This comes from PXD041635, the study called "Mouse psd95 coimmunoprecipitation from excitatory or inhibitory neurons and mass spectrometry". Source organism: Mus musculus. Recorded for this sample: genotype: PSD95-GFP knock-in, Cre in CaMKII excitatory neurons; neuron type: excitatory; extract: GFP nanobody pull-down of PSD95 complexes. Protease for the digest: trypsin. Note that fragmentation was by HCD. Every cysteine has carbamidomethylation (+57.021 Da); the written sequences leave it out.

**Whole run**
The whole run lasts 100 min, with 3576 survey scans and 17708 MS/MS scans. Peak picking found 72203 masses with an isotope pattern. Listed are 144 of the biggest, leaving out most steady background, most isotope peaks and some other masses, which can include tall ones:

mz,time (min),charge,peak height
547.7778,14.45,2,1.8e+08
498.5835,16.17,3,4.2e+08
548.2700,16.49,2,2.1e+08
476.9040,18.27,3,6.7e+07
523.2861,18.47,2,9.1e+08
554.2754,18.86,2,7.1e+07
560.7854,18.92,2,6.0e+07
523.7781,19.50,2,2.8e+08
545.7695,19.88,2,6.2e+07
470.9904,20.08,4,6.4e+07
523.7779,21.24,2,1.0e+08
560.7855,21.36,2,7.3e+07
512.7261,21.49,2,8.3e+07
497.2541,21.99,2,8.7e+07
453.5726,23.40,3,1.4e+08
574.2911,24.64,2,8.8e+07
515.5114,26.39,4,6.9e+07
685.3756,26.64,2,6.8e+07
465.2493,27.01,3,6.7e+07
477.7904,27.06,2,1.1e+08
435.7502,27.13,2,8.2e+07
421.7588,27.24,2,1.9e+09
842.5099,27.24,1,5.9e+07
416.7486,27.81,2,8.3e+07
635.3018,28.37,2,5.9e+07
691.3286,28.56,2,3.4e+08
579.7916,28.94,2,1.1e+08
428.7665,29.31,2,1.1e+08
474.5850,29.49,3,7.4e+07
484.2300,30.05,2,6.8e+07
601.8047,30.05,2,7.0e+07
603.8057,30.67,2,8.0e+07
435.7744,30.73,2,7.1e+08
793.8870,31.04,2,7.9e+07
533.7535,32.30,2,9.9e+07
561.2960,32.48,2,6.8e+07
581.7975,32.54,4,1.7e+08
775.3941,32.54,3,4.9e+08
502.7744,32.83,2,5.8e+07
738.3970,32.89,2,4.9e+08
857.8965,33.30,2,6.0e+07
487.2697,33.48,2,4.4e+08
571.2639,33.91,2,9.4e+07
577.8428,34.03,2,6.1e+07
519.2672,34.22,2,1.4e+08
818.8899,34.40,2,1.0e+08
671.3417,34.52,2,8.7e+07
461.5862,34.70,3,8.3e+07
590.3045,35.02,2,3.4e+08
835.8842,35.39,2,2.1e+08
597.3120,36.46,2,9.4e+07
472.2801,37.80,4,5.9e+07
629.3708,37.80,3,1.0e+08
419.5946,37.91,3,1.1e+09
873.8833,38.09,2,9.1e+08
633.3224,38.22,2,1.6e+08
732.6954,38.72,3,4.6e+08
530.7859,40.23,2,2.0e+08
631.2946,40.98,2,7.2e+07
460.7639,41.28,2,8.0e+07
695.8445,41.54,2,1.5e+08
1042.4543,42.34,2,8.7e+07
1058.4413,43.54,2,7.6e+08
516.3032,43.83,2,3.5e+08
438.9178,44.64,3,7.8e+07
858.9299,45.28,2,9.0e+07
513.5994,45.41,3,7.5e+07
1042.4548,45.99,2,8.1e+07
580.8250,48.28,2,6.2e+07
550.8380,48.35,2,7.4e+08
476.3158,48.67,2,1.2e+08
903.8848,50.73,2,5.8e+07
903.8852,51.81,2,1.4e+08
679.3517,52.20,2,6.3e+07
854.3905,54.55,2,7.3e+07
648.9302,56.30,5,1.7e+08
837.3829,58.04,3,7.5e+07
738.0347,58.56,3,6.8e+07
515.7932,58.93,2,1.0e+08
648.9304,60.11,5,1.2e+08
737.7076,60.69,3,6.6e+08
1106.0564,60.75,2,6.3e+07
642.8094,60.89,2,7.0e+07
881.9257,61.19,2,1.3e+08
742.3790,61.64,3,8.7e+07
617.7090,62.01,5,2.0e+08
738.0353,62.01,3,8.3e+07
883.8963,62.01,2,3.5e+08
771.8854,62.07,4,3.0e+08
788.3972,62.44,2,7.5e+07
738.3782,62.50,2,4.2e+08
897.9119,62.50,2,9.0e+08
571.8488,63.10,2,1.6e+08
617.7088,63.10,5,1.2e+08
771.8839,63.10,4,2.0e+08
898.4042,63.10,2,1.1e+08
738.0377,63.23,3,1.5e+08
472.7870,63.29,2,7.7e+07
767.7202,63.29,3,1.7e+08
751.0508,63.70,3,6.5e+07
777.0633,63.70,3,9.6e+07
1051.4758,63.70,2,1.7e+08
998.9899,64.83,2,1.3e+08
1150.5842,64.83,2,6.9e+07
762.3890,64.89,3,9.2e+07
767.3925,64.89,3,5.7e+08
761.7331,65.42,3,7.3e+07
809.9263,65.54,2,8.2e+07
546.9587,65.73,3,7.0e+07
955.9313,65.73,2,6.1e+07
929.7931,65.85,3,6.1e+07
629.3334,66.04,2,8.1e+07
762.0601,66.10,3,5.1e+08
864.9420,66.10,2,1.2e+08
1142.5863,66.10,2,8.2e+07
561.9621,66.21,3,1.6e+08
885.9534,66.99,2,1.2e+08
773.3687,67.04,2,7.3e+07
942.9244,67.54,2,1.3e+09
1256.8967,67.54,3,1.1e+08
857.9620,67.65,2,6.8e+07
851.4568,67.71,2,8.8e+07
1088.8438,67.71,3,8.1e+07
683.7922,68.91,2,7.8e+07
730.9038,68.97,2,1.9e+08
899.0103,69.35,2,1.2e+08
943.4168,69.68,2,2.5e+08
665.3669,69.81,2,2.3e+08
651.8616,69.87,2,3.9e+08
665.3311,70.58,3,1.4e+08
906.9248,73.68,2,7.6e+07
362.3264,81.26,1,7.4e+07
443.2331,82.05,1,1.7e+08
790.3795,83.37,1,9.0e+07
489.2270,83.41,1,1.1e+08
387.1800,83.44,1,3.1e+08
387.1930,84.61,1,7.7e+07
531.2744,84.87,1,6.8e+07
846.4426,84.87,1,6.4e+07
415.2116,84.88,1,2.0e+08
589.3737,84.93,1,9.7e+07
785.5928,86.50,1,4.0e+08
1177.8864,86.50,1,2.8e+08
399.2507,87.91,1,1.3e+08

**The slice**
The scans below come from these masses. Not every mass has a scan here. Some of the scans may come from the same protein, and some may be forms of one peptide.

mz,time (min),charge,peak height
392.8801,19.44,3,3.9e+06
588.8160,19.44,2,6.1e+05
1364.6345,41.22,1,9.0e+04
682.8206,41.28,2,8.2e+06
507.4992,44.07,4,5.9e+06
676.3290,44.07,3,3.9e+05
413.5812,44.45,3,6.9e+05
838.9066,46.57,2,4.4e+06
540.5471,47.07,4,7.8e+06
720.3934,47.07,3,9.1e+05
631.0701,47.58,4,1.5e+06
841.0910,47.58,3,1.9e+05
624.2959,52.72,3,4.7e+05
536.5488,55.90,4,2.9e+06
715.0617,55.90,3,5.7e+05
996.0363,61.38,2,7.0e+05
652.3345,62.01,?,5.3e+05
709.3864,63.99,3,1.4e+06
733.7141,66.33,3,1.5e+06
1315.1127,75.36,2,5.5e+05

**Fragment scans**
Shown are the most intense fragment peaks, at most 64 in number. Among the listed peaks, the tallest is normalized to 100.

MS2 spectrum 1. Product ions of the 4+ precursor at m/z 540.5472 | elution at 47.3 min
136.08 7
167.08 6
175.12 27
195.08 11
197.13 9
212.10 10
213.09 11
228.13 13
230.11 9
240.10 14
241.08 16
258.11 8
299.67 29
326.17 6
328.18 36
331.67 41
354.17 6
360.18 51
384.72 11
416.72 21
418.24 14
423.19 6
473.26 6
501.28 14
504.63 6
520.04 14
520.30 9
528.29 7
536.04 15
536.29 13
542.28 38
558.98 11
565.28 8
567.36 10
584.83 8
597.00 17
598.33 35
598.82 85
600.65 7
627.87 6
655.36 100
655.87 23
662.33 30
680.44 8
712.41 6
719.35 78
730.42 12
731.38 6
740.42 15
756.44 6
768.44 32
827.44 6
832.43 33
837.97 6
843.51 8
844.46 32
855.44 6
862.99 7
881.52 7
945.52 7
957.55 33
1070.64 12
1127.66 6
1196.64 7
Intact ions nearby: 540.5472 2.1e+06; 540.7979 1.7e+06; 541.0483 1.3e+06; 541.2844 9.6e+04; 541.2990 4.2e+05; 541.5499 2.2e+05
Shortlist:
1. QEINYTRPVIILGPM[Oxidation]KDR | secure
Peak annotations:
* 136.08 = Imm-Y
* 175.12 = y1
* 197.13 = internal PV
* 228.13 = internal IN
* 230.11 = a2
* 240.10 = b2-18
* 241.08 = b2-17
* 258.11 = b2
* 299.67 = y5-64^2
* 328.18 = y6-64^2
* 331.67 = y5^2
* 354.17 = b3-17
* 360.18 = y6^2
* 384.72 = y7-64^2
* 416.72 = y7^2
* 418.24 = y3
* 473.26 = y8^2
* 501.28 = y4-64
* 504.63 = y13^3
* 536.04 = prec-18^4
* 536.29 = prec-17^4
* 542.28 = b9-18^2
* 558.98 = y14^3
* 565.28 = y4
* 597.00 = y15^3
* 598.33 = y5-64
* 598.82 = b10-18^2
* 627.87 = y11^2
* 662.33 = y5
* 719.35 = y6
* 740.42 = b13-18^2
* 756.44 = y13^2
* 768.44 = y7-64
* 832.43 = y7
* 837.97 = y14^2
* 881.52 = y8-64
* 945.52 = y8
* 1196.64 = b10-18

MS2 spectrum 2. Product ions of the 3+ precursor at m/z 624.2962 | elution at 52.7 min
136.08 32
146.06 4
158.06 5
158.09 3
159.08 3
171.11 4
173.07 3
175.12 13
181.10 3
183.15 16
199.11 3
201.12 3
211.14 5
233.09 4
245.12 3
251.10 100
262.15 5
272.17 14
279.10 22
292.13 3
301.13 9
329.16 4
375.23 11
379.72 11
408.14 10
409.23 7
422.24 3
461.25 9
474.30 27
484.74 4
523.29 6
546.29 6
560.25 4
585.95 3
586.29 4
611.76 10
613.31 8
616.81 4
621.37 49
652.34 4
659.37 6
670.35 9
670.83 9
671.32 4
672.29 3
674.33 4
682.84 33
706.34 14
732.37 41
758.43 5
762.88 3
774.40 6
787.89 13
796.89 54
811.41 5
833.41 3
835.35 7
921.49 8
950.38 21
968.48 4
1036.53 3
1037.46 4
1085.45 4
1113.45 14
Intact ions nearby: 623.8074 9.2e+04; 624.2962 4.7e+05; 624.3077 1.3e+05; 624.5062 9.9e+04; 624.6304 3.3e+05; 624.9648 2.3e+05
Shortlist:
1. DYEVDGRDYHFVISR | secure
Peak annotations:
* 136.08 = Imm-Y
* 158.09 = y1-17
* 175.12 = y1
* 201.12 = internal IS
* 245.12 = y2-17
* 251.10 = a2
* 262.15 = y2
* 279.10 = b2
* 301.13 = internal YH
* 329.16 = internal DGR
* 375.23 = y3
* 379.72 = y6^2
* 408.14 = b3
* 461.25 = y7^2
* 474.30 = y4
* 585.95 = y14^3
* 586.29 = y14^3 isotope
* 616.81 = y10-17^2
* 621.37 = y5
* 674.33 = y11-17^2
* 682.84 = y11^2
* 732.37 = y12^2
* 758.43 = y6
* 787.89 = y13-18^2
* 796.89 = y13^2
* 835.35 = b7
* 921.49 = y7
* 950.38 = b8
* 1036.53 = y8
* 1085.45 = a9
* 1113.45 = b9

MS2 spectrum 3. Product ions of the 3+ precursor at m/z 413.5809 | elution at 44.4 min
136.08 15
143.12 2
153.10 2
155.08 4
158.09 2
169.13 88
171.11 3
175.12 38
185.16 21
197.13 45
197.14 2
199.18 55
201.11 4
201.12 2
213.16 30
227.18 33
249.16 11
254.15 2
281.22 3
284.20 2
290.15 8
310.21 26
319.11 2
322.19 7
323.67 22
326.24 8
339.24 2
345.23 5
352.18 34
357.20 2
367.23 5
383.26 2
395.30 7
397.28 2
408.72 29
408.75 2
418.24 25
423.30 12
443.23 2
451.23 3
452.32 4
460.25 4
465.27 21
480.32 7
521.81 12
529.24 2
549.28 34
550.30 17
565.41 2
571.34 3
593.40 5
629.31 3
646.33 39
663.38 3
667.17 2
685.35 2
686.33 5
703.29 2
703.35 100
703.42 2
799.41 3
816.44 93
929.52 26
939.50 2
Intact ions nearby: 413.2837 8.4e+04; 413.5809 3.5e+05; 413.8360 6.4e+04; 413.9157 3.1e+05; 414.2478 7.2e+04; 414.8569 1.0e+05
Shortlist:
1. PVIILGPMKDR | secure
Peak annotations:
* 143.12 = internal LG-28
* 155.08 = internal GP
* 158.09 = y1-17
* 169.13 = a2
* 171.11 = internal LG
* 175.12 = y1
* 185.16 = internal VI-28
* 197.13 = b2
* 199.18 = internal II-28
* 213.16 = internal VI
* 227.18 = internal II
* 284.20 = internal ILG
* 290.15 = y2
* 310.21 = b3
* 323.67 = y5^2
* 326.24 = internal VII
* 352.18 = y6^2
* 357.20 = internal PMK
* 395.30 = a4
* 397.28 = internal IILG
* 408.72 = y7^2
* 418.24 = y3
* 423.30 = b4
* 465.27 = y8^2
* 521.81 = y9^2
* 549.28 = y4
* 565.41 = a6
* 571.34 = y10^2
* 593.40 = b6
* 629.31 = y5-17
* 646.33 = y5
* 685.35 = y6-18
* 686.33 = y6-17
* 703.35 = y6
* 799.41 = y7-17
* 816.44 = y7
* 929.52 = y8

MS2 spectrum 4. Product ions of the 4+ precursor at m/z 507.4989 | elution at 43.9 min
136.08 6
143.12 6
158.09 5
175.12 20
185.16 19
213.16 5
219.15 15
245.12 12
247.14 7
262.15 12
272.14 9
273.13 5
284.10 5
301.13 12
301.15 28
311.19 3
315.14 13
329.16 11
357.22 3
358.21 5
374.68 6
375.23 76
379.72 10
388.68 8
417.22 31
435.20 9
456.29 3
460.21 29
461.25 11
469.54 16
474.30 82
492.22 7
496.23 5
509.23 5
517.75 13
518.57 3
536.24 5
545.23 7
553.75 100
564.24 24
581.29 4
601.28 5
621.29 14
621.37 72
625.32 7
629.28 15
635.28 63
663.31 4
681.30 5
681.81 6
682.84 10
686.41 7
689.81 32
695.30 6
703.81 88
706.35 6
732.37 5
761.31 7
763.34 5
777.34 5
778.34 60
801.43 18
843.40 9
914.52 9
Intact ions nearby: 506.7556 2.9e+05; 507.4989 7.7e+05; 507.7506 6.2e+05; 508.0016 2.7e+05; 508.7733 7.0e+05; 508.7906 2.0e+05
Compared with scan 2, the neutral mass is about 156.10 Da heavier. Shared peaks include scan 2's y2, y3, y4, y5, y6^2, y7^2, y11^2 and y12^2. Moved by the same mass: scan 2's b2 to 435.20 (b3 here), b3 to 564.24 (b4 here).
Shortlist:
1. RDYEVDGRDYHFVISR | secure
Peak annotations:
* 136.08 = Imm-Y
* 158.09 = y1-17
* 175.12 = y1
* 185.16 = internal VI-28
* 213.16 = internal VI
* 219.15 = internal FV-28
* 245.12 = y2-17
* 247.14 = internal FV
* 262.15 = y2
* 272.14 = b2
* 273.13 = internal YH-28
* 301.13 = internal YH
* 311.19 = y5^2
* 329.16 = internal DGR
* 357.22 = y3-18
* 358.21 = y3-17
* 375.23 = y3
* 379.72 = y6^2
* 417.22 = y10^3
* 435.20 = b3
* 456.29 = y4-18
* 461.25 = y7^2
* 469.54 = b11^3
* 474.30 = y4
* 492.22 = internal GRDY
* 496.23 = b8^2
* 518.57 = b12^3
* 536.24 = a4
* 545.23 = b9-17^2
* 553.75 = b9^2
* 564.24 = b4
* 621.37 = y5
* 625.32 = y10^2
* 635.28 = b10^2
* 663.31 = b5
* 682.84 = y11^2
* 695.30 = b11-17^2
* 703.81 = b11^2
* 732.37 = y12^2
* 761.31 = b6-17
* 777.34 = b12^2
* 778.34 = b6

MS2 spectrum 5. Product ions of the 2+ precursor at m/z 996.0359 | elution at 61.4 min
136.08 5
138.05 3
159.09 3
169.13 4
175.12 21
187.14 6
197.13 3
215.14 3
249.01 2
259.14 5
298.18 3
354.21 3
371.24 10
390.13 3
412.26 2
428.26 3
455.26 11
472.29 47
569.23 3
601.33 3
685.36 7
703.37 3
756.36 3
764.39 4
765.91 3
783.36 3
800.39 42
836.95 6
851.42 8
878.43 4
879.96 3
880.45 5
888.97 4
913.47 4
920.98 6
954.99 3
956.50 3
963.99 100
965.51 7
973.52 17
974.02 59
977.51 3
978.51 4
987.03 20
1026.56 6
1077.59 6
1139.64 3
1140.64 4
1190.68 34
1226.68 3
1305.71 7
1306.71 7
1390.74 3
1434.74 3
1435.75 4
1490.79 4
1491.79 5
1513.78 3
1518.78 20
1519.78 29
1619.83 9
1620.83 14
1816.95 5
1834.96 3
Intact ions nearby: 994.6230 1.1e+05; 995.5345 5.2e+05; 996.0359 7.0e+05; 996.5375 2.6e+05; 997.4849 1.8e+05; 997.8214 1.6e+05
Shortlist:
1. TLRGQEDLILSYEPVTR picked at isotope +1 | secure
Peak annotations:
* 136.08 = Imm-Y
* 175.12 = y1
* 187.14 = a2
* 197.13 = b2-18
* 215.14 = b2
* 259.14 = y2-17
* 298.18 = internal PVT
* 354.21 = b3-17
* 371.24 = b3
* 428.26 = b4
* 455.26 = y4-17
* 472.29 = y4
* 601.33 = y5
* 685.36 = b6
* 764.39 = y6
* 783.36 = b7-17
* 800.39 = b7
* 851.42 = y7
* 879.96 = y15-17^2
* 880.45 = y15-17^2 isotope
* 913.47 = b8
* 1026.56 = b9
* 1077.59 = y9
* 1139.64 = b10
* 1140.64 = b10 isotope
* 1190.68 = y10
* 1226.68 = b11
* 1305.71 = y11
* 1306.71 = y11 isotope
* 1434.74 = y12
* 1435.75 = y12 isotope
* 1490.79 = a13
* 1491.79 = a13 isotope
* 1518.78 = b13
* 1519.78 = b13 isotope
* 1619.83 = y14
* 1620.83 = y14 isotope

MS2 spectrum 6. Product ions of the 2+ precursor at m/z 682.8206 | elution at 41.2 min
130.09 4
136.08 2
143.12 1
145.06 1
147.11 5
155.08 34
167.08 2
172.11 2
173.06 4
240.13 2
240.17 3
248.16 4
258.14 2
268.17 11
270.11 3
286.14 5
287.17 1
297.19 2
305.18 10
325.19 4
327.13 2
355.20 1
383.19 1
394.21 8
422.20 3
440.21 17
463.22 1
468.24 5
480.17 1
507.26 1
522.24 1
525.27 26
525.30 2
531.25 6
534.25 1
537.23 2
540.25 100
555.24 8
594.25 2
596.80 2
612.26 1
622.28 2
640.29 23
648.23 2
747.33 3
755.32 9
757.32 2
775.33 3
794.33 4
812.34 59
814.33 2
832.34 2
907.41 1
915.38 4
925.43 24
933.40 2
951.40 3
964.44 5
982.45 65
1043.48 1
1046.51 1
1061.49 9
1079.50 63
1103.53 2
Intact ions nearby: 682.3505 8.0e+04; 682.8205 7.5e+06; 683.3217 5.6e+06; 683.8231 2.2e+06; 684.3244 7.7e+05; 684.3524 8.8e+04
Shortlist:
1. GDIPGLGDDGYGTK | secure
Peak annotations:
* 130.09 = y1-17
* 136.08 = Imm-Y
* 145.06 = a2
* 147.11 = y1
* 155.08 = internal PG
* 173.06 = b2
* 248.16 = y2
* 258.14 = a3
* 268.17 = internal IPG
* 286.14 = b3
* 287.17 = y3-18
* 305.18 = y3
* 325.19 = internal PGLG
* 355.20 = a4
* 383.19 = b4
* 422.20 = b5-18
* 440.21 = b5
* 463.22 = y9^2
* 468.24 = y4
* 507.26 = y5-18
* 525.27 = y5
* 531.25 = y11-18^2
* 540.25 = y11^2
* 555.24 = internal PGLGDD
* 596.80 = y12^2
* 622.28 = y6-18
* 640.29 = y6
* 755.32 = y7
* 794.33 = y8-18
* 812.34 = y8
* 907.41 = y9-18
* 925.43 = y9
* 964.44 = y10-18
* 982.45 = y10
* 1061.49 = y11-18
* 1079.50 = y11

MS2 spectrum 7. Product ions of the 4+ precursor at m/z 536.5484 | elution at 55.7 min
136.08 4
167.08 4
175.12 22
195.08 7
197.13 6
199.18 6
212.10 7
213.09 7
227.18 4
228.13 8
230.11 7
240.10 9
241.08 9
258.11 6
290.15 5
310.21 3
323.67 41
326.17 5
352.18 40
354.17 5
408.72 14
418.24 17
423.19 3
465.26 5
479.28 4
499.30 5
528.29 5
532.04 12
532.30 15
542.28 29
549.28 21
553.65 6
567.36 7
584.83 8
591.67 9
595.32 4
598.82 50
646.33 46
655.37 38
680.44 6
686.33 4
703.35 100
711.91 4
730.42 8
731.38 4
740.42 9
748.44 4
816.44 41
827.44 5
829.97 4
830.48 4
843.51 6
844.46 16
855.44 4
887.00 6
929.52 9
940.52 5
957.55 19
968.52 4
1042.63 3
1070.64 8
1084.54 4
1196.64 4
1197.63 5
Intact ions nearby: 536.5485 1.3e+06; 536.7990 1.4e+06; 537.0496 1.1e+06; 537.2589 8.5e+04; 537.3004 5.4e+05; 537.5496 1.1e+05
Relative to scan 1, this peptide measures about 16.00 Da lighter. The peaks in common include that scan's b2, y1 and y3. Shifted by that mass, divided by the ion's charge: scan 1's y4 to 549.28, y5 to 646.33, y5^2 to 323.67, y6 to 703.35, y6^2 to 352.18.
Shortlist:
1. QEINYTRPVIILGPMKDR | secure
Peak annotations:
* 136.08 = Imm-Y
* 175.12 = y1
* 197.13 = internal PV
* 199.18 = internal II-28
* 227.18 = internal II
* 228.13 = internal IN
* 230.11 = a2
* 240.10 = b2-18
* 241.08 = b2-17
* 258.11 = b2
* 290.15 = y2
* 310.21 = internal PVI
* 323.67 = y5^2
* 352.18 = y6^2
* 354.17 = b3-17
* 408.72 = y7^2
* 418.24 = y3
* 465.26 = y8^2
* 499.30 = y13^3
* 532.04 = prec-18^4
* 532.30 = prec-17^4
* 542.28 = b9-18^2
* 549.28 = y4
* 553.65 = y14^3
* 591.67 = y15^3
* 598.82 = b10-18^2
* 646.33 = y5
* 655.37 = b11-18^2
* 686.33 = y6-17
* 703.35 = y6
* 711.91 = b12-18^2
* 740.42 = b13-18^2
* 748.44 = y13^2
* 816.44 = y7
* 829.97 = y14^2
* 830.48 = y14^2 isotope
* 887.00 = y15^2
* 929.52 = y8
* 1084.54 = b9-17
* 1196.64 = b10-18
* 1197.63 = b10-17

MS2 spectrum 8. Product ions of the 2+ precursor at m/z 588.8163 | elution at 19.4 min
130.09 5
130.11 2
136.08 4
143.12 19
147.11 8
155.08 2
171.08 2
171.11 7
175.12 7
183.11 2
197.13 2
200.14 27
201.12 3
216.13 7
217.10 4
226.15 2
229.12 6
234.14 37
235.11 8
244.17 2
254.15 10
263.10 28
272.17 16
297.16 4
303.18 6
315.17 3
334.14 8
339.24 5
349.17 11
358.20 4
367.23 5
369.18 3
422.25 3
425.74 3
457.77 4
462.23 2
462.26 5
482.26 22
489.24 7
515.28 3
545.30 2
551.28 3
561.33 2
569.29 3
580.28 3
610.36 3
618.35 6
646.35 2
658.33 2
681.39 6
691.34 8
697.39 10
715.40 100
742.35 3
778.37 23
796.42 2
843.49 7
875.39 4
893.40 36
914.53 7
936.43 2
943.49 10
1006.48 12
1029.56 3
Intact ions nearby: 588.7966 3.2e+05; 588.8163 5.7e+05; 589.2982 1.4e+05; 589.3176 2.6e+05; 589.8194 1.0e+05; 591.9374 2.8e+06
Shortlist:
1. FN[Deamidated]AKPGVIDSK | secure
Peak annotations:
* 130.09 = y1-17
* 147.11 = y1
* 155.08 = internal PG
* 200.14 = internal AK
* 201.12 = internal ID-28
* 216.13 = y2-18
* 226.15 = internal KP
* 229.12 = internal ID
* 234.14 = y2
* 235.11 = a2
* 254.15 = internal PGV
* 263.10 = b2
* 315.17 = internal N[Deamidated]AK
* 334.14 = b3
* 349.17 = y3
* 358.20 = y7^2
* 367.23 = internal PGVI
* 422.25 = y8^2
* 457.77 = y9^2
* 462.23 = b4
* 462.26 = y4
* 482.26 = internal PGVID
* 515.28 = y10^2
* 561.33 = y5
* 569.29 = internal PGVIDS
* 618.35 = y6
* 697.39 = y7-18
* 715.40 = y7
* 843.49 = y8
* 914.53 = y9
* 943.49 = b9
* 1029.56 = y10

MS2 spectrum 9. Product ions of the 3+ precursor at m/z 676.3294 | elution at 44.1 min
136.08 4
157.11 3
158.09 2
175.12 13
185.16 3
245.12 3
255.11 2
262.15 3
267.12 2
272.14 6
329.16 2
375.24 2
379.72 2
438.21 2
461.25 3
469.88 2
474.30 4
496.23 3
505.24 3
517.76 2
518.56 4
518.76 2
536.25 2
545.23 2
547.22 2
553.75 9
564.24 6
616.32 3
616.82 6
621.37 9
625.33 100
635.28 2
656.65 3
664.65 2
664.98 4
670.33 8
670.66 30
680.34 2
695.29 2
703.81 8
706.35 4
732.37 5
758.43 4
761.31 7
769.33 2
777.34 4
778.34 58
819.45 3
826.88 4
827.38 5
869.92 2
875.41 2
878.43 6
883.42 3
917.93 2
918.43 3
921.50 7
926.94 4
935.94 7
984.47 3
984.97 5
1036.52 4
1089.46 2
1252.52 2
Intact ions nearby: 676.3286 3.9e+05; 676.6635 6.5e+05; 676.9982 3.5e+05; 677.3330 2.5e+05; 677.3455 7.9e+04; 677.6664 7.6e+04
The same neutral mass as scan 4, in a different charge state and at about the same time. The peaks in common include that scan's y2, y3, y4, y5, y6^2, y7^2, y10^2 and y12^2.
Shortlist:
1. RDYEVDGRDYHFVISR | secure
Peak annotations:
* 136.08 = Imm-Y
* 157.11 = y1-18
* 158.09 = y1-17
* 175.12 = y1
* 245.12 = y2-17
* 255.11 = b2-17
* 262.15 = y2
* 272.14 = b2
* 329.16 = internal DGR
* 375.24 = y3
* 379.72 = y6^2
* 461.25 = y7^2
* 474.30 = y4
* 496.23 = b8^2
* 518.76 = y8^2
* 536.25 = a4
* 545.23 = b9-17^2
* 547.22 = b4-17
* 553.75 = b9^2
* 564.24 = b4
* 616.32 = y10-18^2
* 616.82 = y10-17^2
* 621.37 = y5
* 625.33 = y10^2
* 635.28 = b10^2
* 670.33 = prec-18^3
* 670.66 = prec-17^3
* 695.29 = b11-17^2
* 703.81 = b11^2
* 732.37 = y12^2
* 758.43 = y6
* 761.31 = b6-17
* 777.34 = b12^2
* 778.34 = b6
* 826.88 = b13^2
* 827.38 = b13^2 isotope
* 878.43 = y14^2
* 883.42 = b14^2
* 917.93 = b15-18^2
* 918.43 = b15-18^2 isotope
* 921.50 = y7
* 926.94 = b15^2
* 935.94 = y15^2
* 1036.52 = y8
* 1089.46 = b9-17
* 1252.52 = b10-17

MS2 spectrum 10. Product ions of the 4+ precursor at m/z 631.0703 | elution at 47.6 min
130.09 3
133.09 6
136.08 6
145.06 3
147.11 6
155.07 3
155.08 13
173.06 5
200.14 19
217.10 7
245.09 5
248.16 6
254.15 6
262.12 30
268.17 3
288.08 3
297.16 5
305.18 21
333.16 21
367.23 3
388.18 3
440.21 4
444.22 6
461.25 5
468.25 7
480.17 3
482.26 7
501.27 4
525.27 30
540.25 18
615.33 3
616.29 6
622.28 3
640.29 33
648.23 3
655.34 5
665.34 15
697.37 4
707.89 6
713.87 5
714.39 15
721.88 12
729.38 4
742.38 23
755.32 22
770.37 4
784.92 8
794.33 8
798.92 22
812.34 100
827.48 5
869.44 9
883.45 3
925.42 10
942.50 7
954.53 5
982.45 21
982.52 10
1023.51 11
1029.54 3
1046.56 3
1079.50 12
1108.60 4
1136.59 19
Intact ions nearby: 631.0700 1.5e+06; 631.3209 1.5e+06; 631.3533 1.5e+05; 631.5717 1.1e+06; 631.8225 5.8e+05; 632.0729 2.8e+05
Against scan 6, the neutral mass is about 1156.63 Da heavier. The peaks in common include that scan's y5, y6, y7, y8, y9, y10, y11 and y11^2.
Shortlist:
1. FNAKPGVIDSKGDIPGLGDDGYGTK | secure
Peak annotations:
* 130.09 = y1-17
* 136.08 = Imm-Y
* 145.06 = internal GD-28
* 147.11 = y1
* 155.08 = internal PG
* 173.06 = internal GD
* 200.14 = internal AK
* 245.09 = b2-17
* 248.16 = y2
* 254.15 = internal PGV
* 262.12 = b2
* 268.17 = internal IPG
* 288.08 = internal GDD
* 305.18 = y3
* 333.16 = b3
* 367.23 = internal PGVI
* 388.18 = internal DSKG
* 440.21 = internal PGLGD
* 444.22 = b4-17
* 461.25 = b4
* 468.25 = y4
* 482.26 = internal PGVID
* 525.27 = y5
* 540.25 = y11^2
* 615.33 = b6
* 622.28 = y6-18
* 640.29 = y6
* 665.34 = b13^2
* 697.37 = b7-17
* 714.39 = b7
* 721.88 = b14^2
* 755.32 = y7
* 794.33 = y8-18
* 798.92 = b16^2
* 812.34 = y8
* 827.48 = b8
* 925.42 = y9
* 942.50 = b9
* 982.45 = y10
* 1029.54 = b10
* 1079.50 = y11

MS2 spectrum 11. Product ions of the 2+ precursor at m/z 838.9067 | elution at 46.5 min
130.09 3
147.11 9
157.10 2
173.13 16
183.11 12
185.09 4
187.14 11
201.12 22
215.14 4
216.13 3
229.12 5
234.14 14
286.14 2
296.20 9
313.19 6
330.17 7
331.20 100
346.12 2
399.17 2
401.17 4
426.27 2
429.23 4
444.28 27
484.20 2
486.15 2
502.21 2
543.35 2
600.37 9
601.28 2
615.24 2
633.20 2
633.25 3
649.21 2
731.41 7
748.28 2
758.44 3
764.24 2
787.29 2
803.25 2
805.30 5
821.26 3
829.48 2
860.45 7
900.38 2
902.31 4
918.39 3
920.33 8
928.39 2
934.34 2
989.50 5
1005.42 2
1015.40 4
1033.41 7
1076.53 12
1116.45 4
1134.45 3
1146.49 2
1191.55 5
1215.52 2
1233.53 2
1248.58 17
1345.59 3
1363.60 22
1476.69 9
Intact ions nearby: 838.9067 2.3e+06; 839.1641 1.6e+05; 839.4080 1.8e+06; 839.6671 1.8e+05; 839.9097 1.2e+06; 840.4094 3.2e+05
Shortlist:
1. VTLDGDSEEMGVIPSK | secure
Peak annotations:
* 130.09 = y1-17
* 147.11 = y1
* 157.10 = internal GV
* 173.13 = a2
* 183.11 = b2-18
* 185.09 = internal PS
* 187.14 = internal TL-28
* 201.12 = b2
* 215.14 = internal TL
* 216.13 = y2-18
* 229.12 = internal LD
* 234.14 = y2
* 286.14 = internal LDG
* 296.20 = b3-18
* 313.19 = y3-18
* 330.17 = internal TLD
* 331.20 = y3
* 346.12 = internal SEE
* 401.17 = internal LDGD
* 426.27 = y4-18
* 429.23 = b4
* 444.28 = y4
* 543.35 = y5
* 600.37 = y6
* 601.28 = b6
* 731.41 = y7
* 860.45 = y8
* 928.39 = b9-18
* 989.50 = y9
* 1076.53 = y10
* 1116.45 = b11-18
* 1134.45 = b11
* 1191.55 = y11
* 1215.52 = b12-18
* 1233.53 = b12
* 1248.58 = y12
* 1345.59 = y13-18
* 1363.60 = y13
* 1476.69 = y14

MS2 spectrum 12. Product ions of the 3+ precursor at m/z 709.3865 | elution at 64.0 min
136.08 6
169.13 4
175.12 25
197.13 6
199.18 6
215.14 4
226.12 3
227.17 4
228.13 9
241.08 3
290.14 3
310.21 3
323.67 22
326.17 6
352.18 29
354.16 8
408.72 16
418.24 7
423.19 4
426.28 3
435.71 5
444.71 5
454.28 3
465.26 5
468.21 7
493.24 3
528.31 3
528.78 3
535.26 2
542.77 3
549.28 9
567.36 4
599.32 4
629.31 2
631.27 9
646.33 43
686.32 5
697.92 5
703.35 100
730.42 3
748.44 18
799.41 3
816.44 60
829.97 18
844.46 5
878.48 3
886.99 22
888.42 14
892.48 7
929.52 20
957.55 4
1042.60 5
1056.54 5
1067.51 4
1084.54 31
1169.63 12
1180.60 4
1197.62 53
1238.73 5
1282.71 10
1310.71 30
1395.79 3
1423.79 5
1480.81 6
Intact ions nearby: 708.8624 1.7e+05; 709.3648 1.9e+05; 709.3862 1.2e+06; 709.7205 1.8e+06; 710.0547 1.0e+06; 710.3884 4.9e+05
Compared with scan 7, this peptide measures about 17.03 Da lighter. Shared peaks include scan 7's y6^2, y7, y7^2, y8, y8^2, y13^2, y14^2 and y15^2. Moved by the same mass: scan 7's b2 to 241.08.
Shortlist:
1. [Gln->pyro-Glu]-QEINYTRPVIILGPMKDR | secure
Peak annotations:
* 136.08 = Imm-Y
* 169.13 = internal PV-28
* 175.12 = y1
* 197.13 = internal PV
* 199.18 = internal II-28
* 227.17 = internal II
* 228.13 = internal IN
* 241.08 = b2
* 290.14 = y2
* 310.21 = internal PVI
* 323.67 = y5^2
* 326.17 = a3
* 352.18 = y6^2
* 354.16 = b3
* 408.72 = y7^2
* 418.24 = y3
* 435.71 = b7-18^2
* 444.71 = b7^2
* 454.28 = internal TRPV
* 465.26 = y8^2
* 468.21 = b4
* 493.24 = b8^2
* 535.26 = internal NYTR
* 542.77 = b9^2
* 549.28 = y4
* 599.32 = b10^2
* 629.31 = y5-17
* 631.27 = b5
* 646.33 = y5
* 686.32 = y6-17
* 697.92 = y12^2
* 703.35 = y6
* 748.44 = y13^2
* 799.41 = y7-17
* 816.44 = y7
* 829.97 = y14^2
* 878.48 = y15-17^2
* 886.99 = y15^2
* 888.42 = b7
* 929.52 = y8
* 1042.60 = y9
* 1056.54 = a9
* 1067.51 = b9-17
* 1084.54 = b9
* 1169.63 = a10
* 1180.60 = b10-17
* 1197.62 = b10
* 1238.73 = y11
* 1282.71 = a11
* 1310.71 = b11
* 1395.79 = a12
* 1423.79 = b12
* 1480.81 = b13

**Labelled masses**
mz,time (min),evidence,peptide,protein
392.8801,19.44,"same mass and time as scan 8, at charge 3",FN[Deamidated]AKPGVIDSK,Dlg2
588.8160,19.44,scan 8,FN[Deamidated]AKPGVIDSK,Dlg2
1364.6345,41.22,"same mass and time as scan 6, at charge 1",GDIPGLGDDGYGTK,Dlg2
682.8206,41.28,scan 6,GDIPGLGDDGYGTK,Dlg2
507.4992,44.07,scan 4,RDYEVDGRDYHFVISR,Dlg2
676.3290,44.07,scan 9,RDYEVDGRDYHFVISR,Dlg2
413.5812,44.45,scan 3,PVIILGPMKDR,Dlg2 (or a close relative)
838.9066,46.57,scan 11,VTLDGDSEEMGVIPSK,Dlg2
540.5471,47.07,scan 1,QEINYTRPVIILGPM[Oxidation]KDR,Dlg2
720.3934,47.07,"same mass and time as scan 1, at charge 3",QEINYTRPVIILGPM[Oxidation]KDR,Dlg2
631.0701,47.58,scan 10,FNAKPGVIDSKGDIPGLGDDGYGTK,Dlg2
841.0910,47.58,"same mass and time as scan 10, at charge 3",FNAKPGVIDSKGDIPGLGDDGYGTK,Dlg2
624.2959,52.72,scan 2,DYEVDGRDYHFVISR,Dlg2
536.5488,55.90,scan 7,QEINYTRPVIILGPMKDR,Dlg2
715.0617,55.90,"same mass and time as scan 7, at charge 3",QEINYTRPVIILGPMKDR,Dlg2
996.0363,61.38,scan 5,TLRGQEDLILSYEPVTR picked at isotope +1,Dlg2
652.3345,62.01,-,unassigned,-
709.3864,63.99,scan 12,[Gln->pyro-Glu]-QEINYTRPVIILGPMKDR,Dlg2
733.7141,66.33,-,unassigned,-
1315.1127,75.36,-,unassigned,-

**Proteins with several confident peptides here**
- Scans 1, 2, 3, 4, 5, 6, 7, 8, 9, 10, 11 and 12: 9 peptides of Disks large homolog 2 (Dlg2, Q91XM9). These scans cover residues 584-599, 615-674 and 699-714 of its 852 residues. 1 of the peptides could also come from a close relative.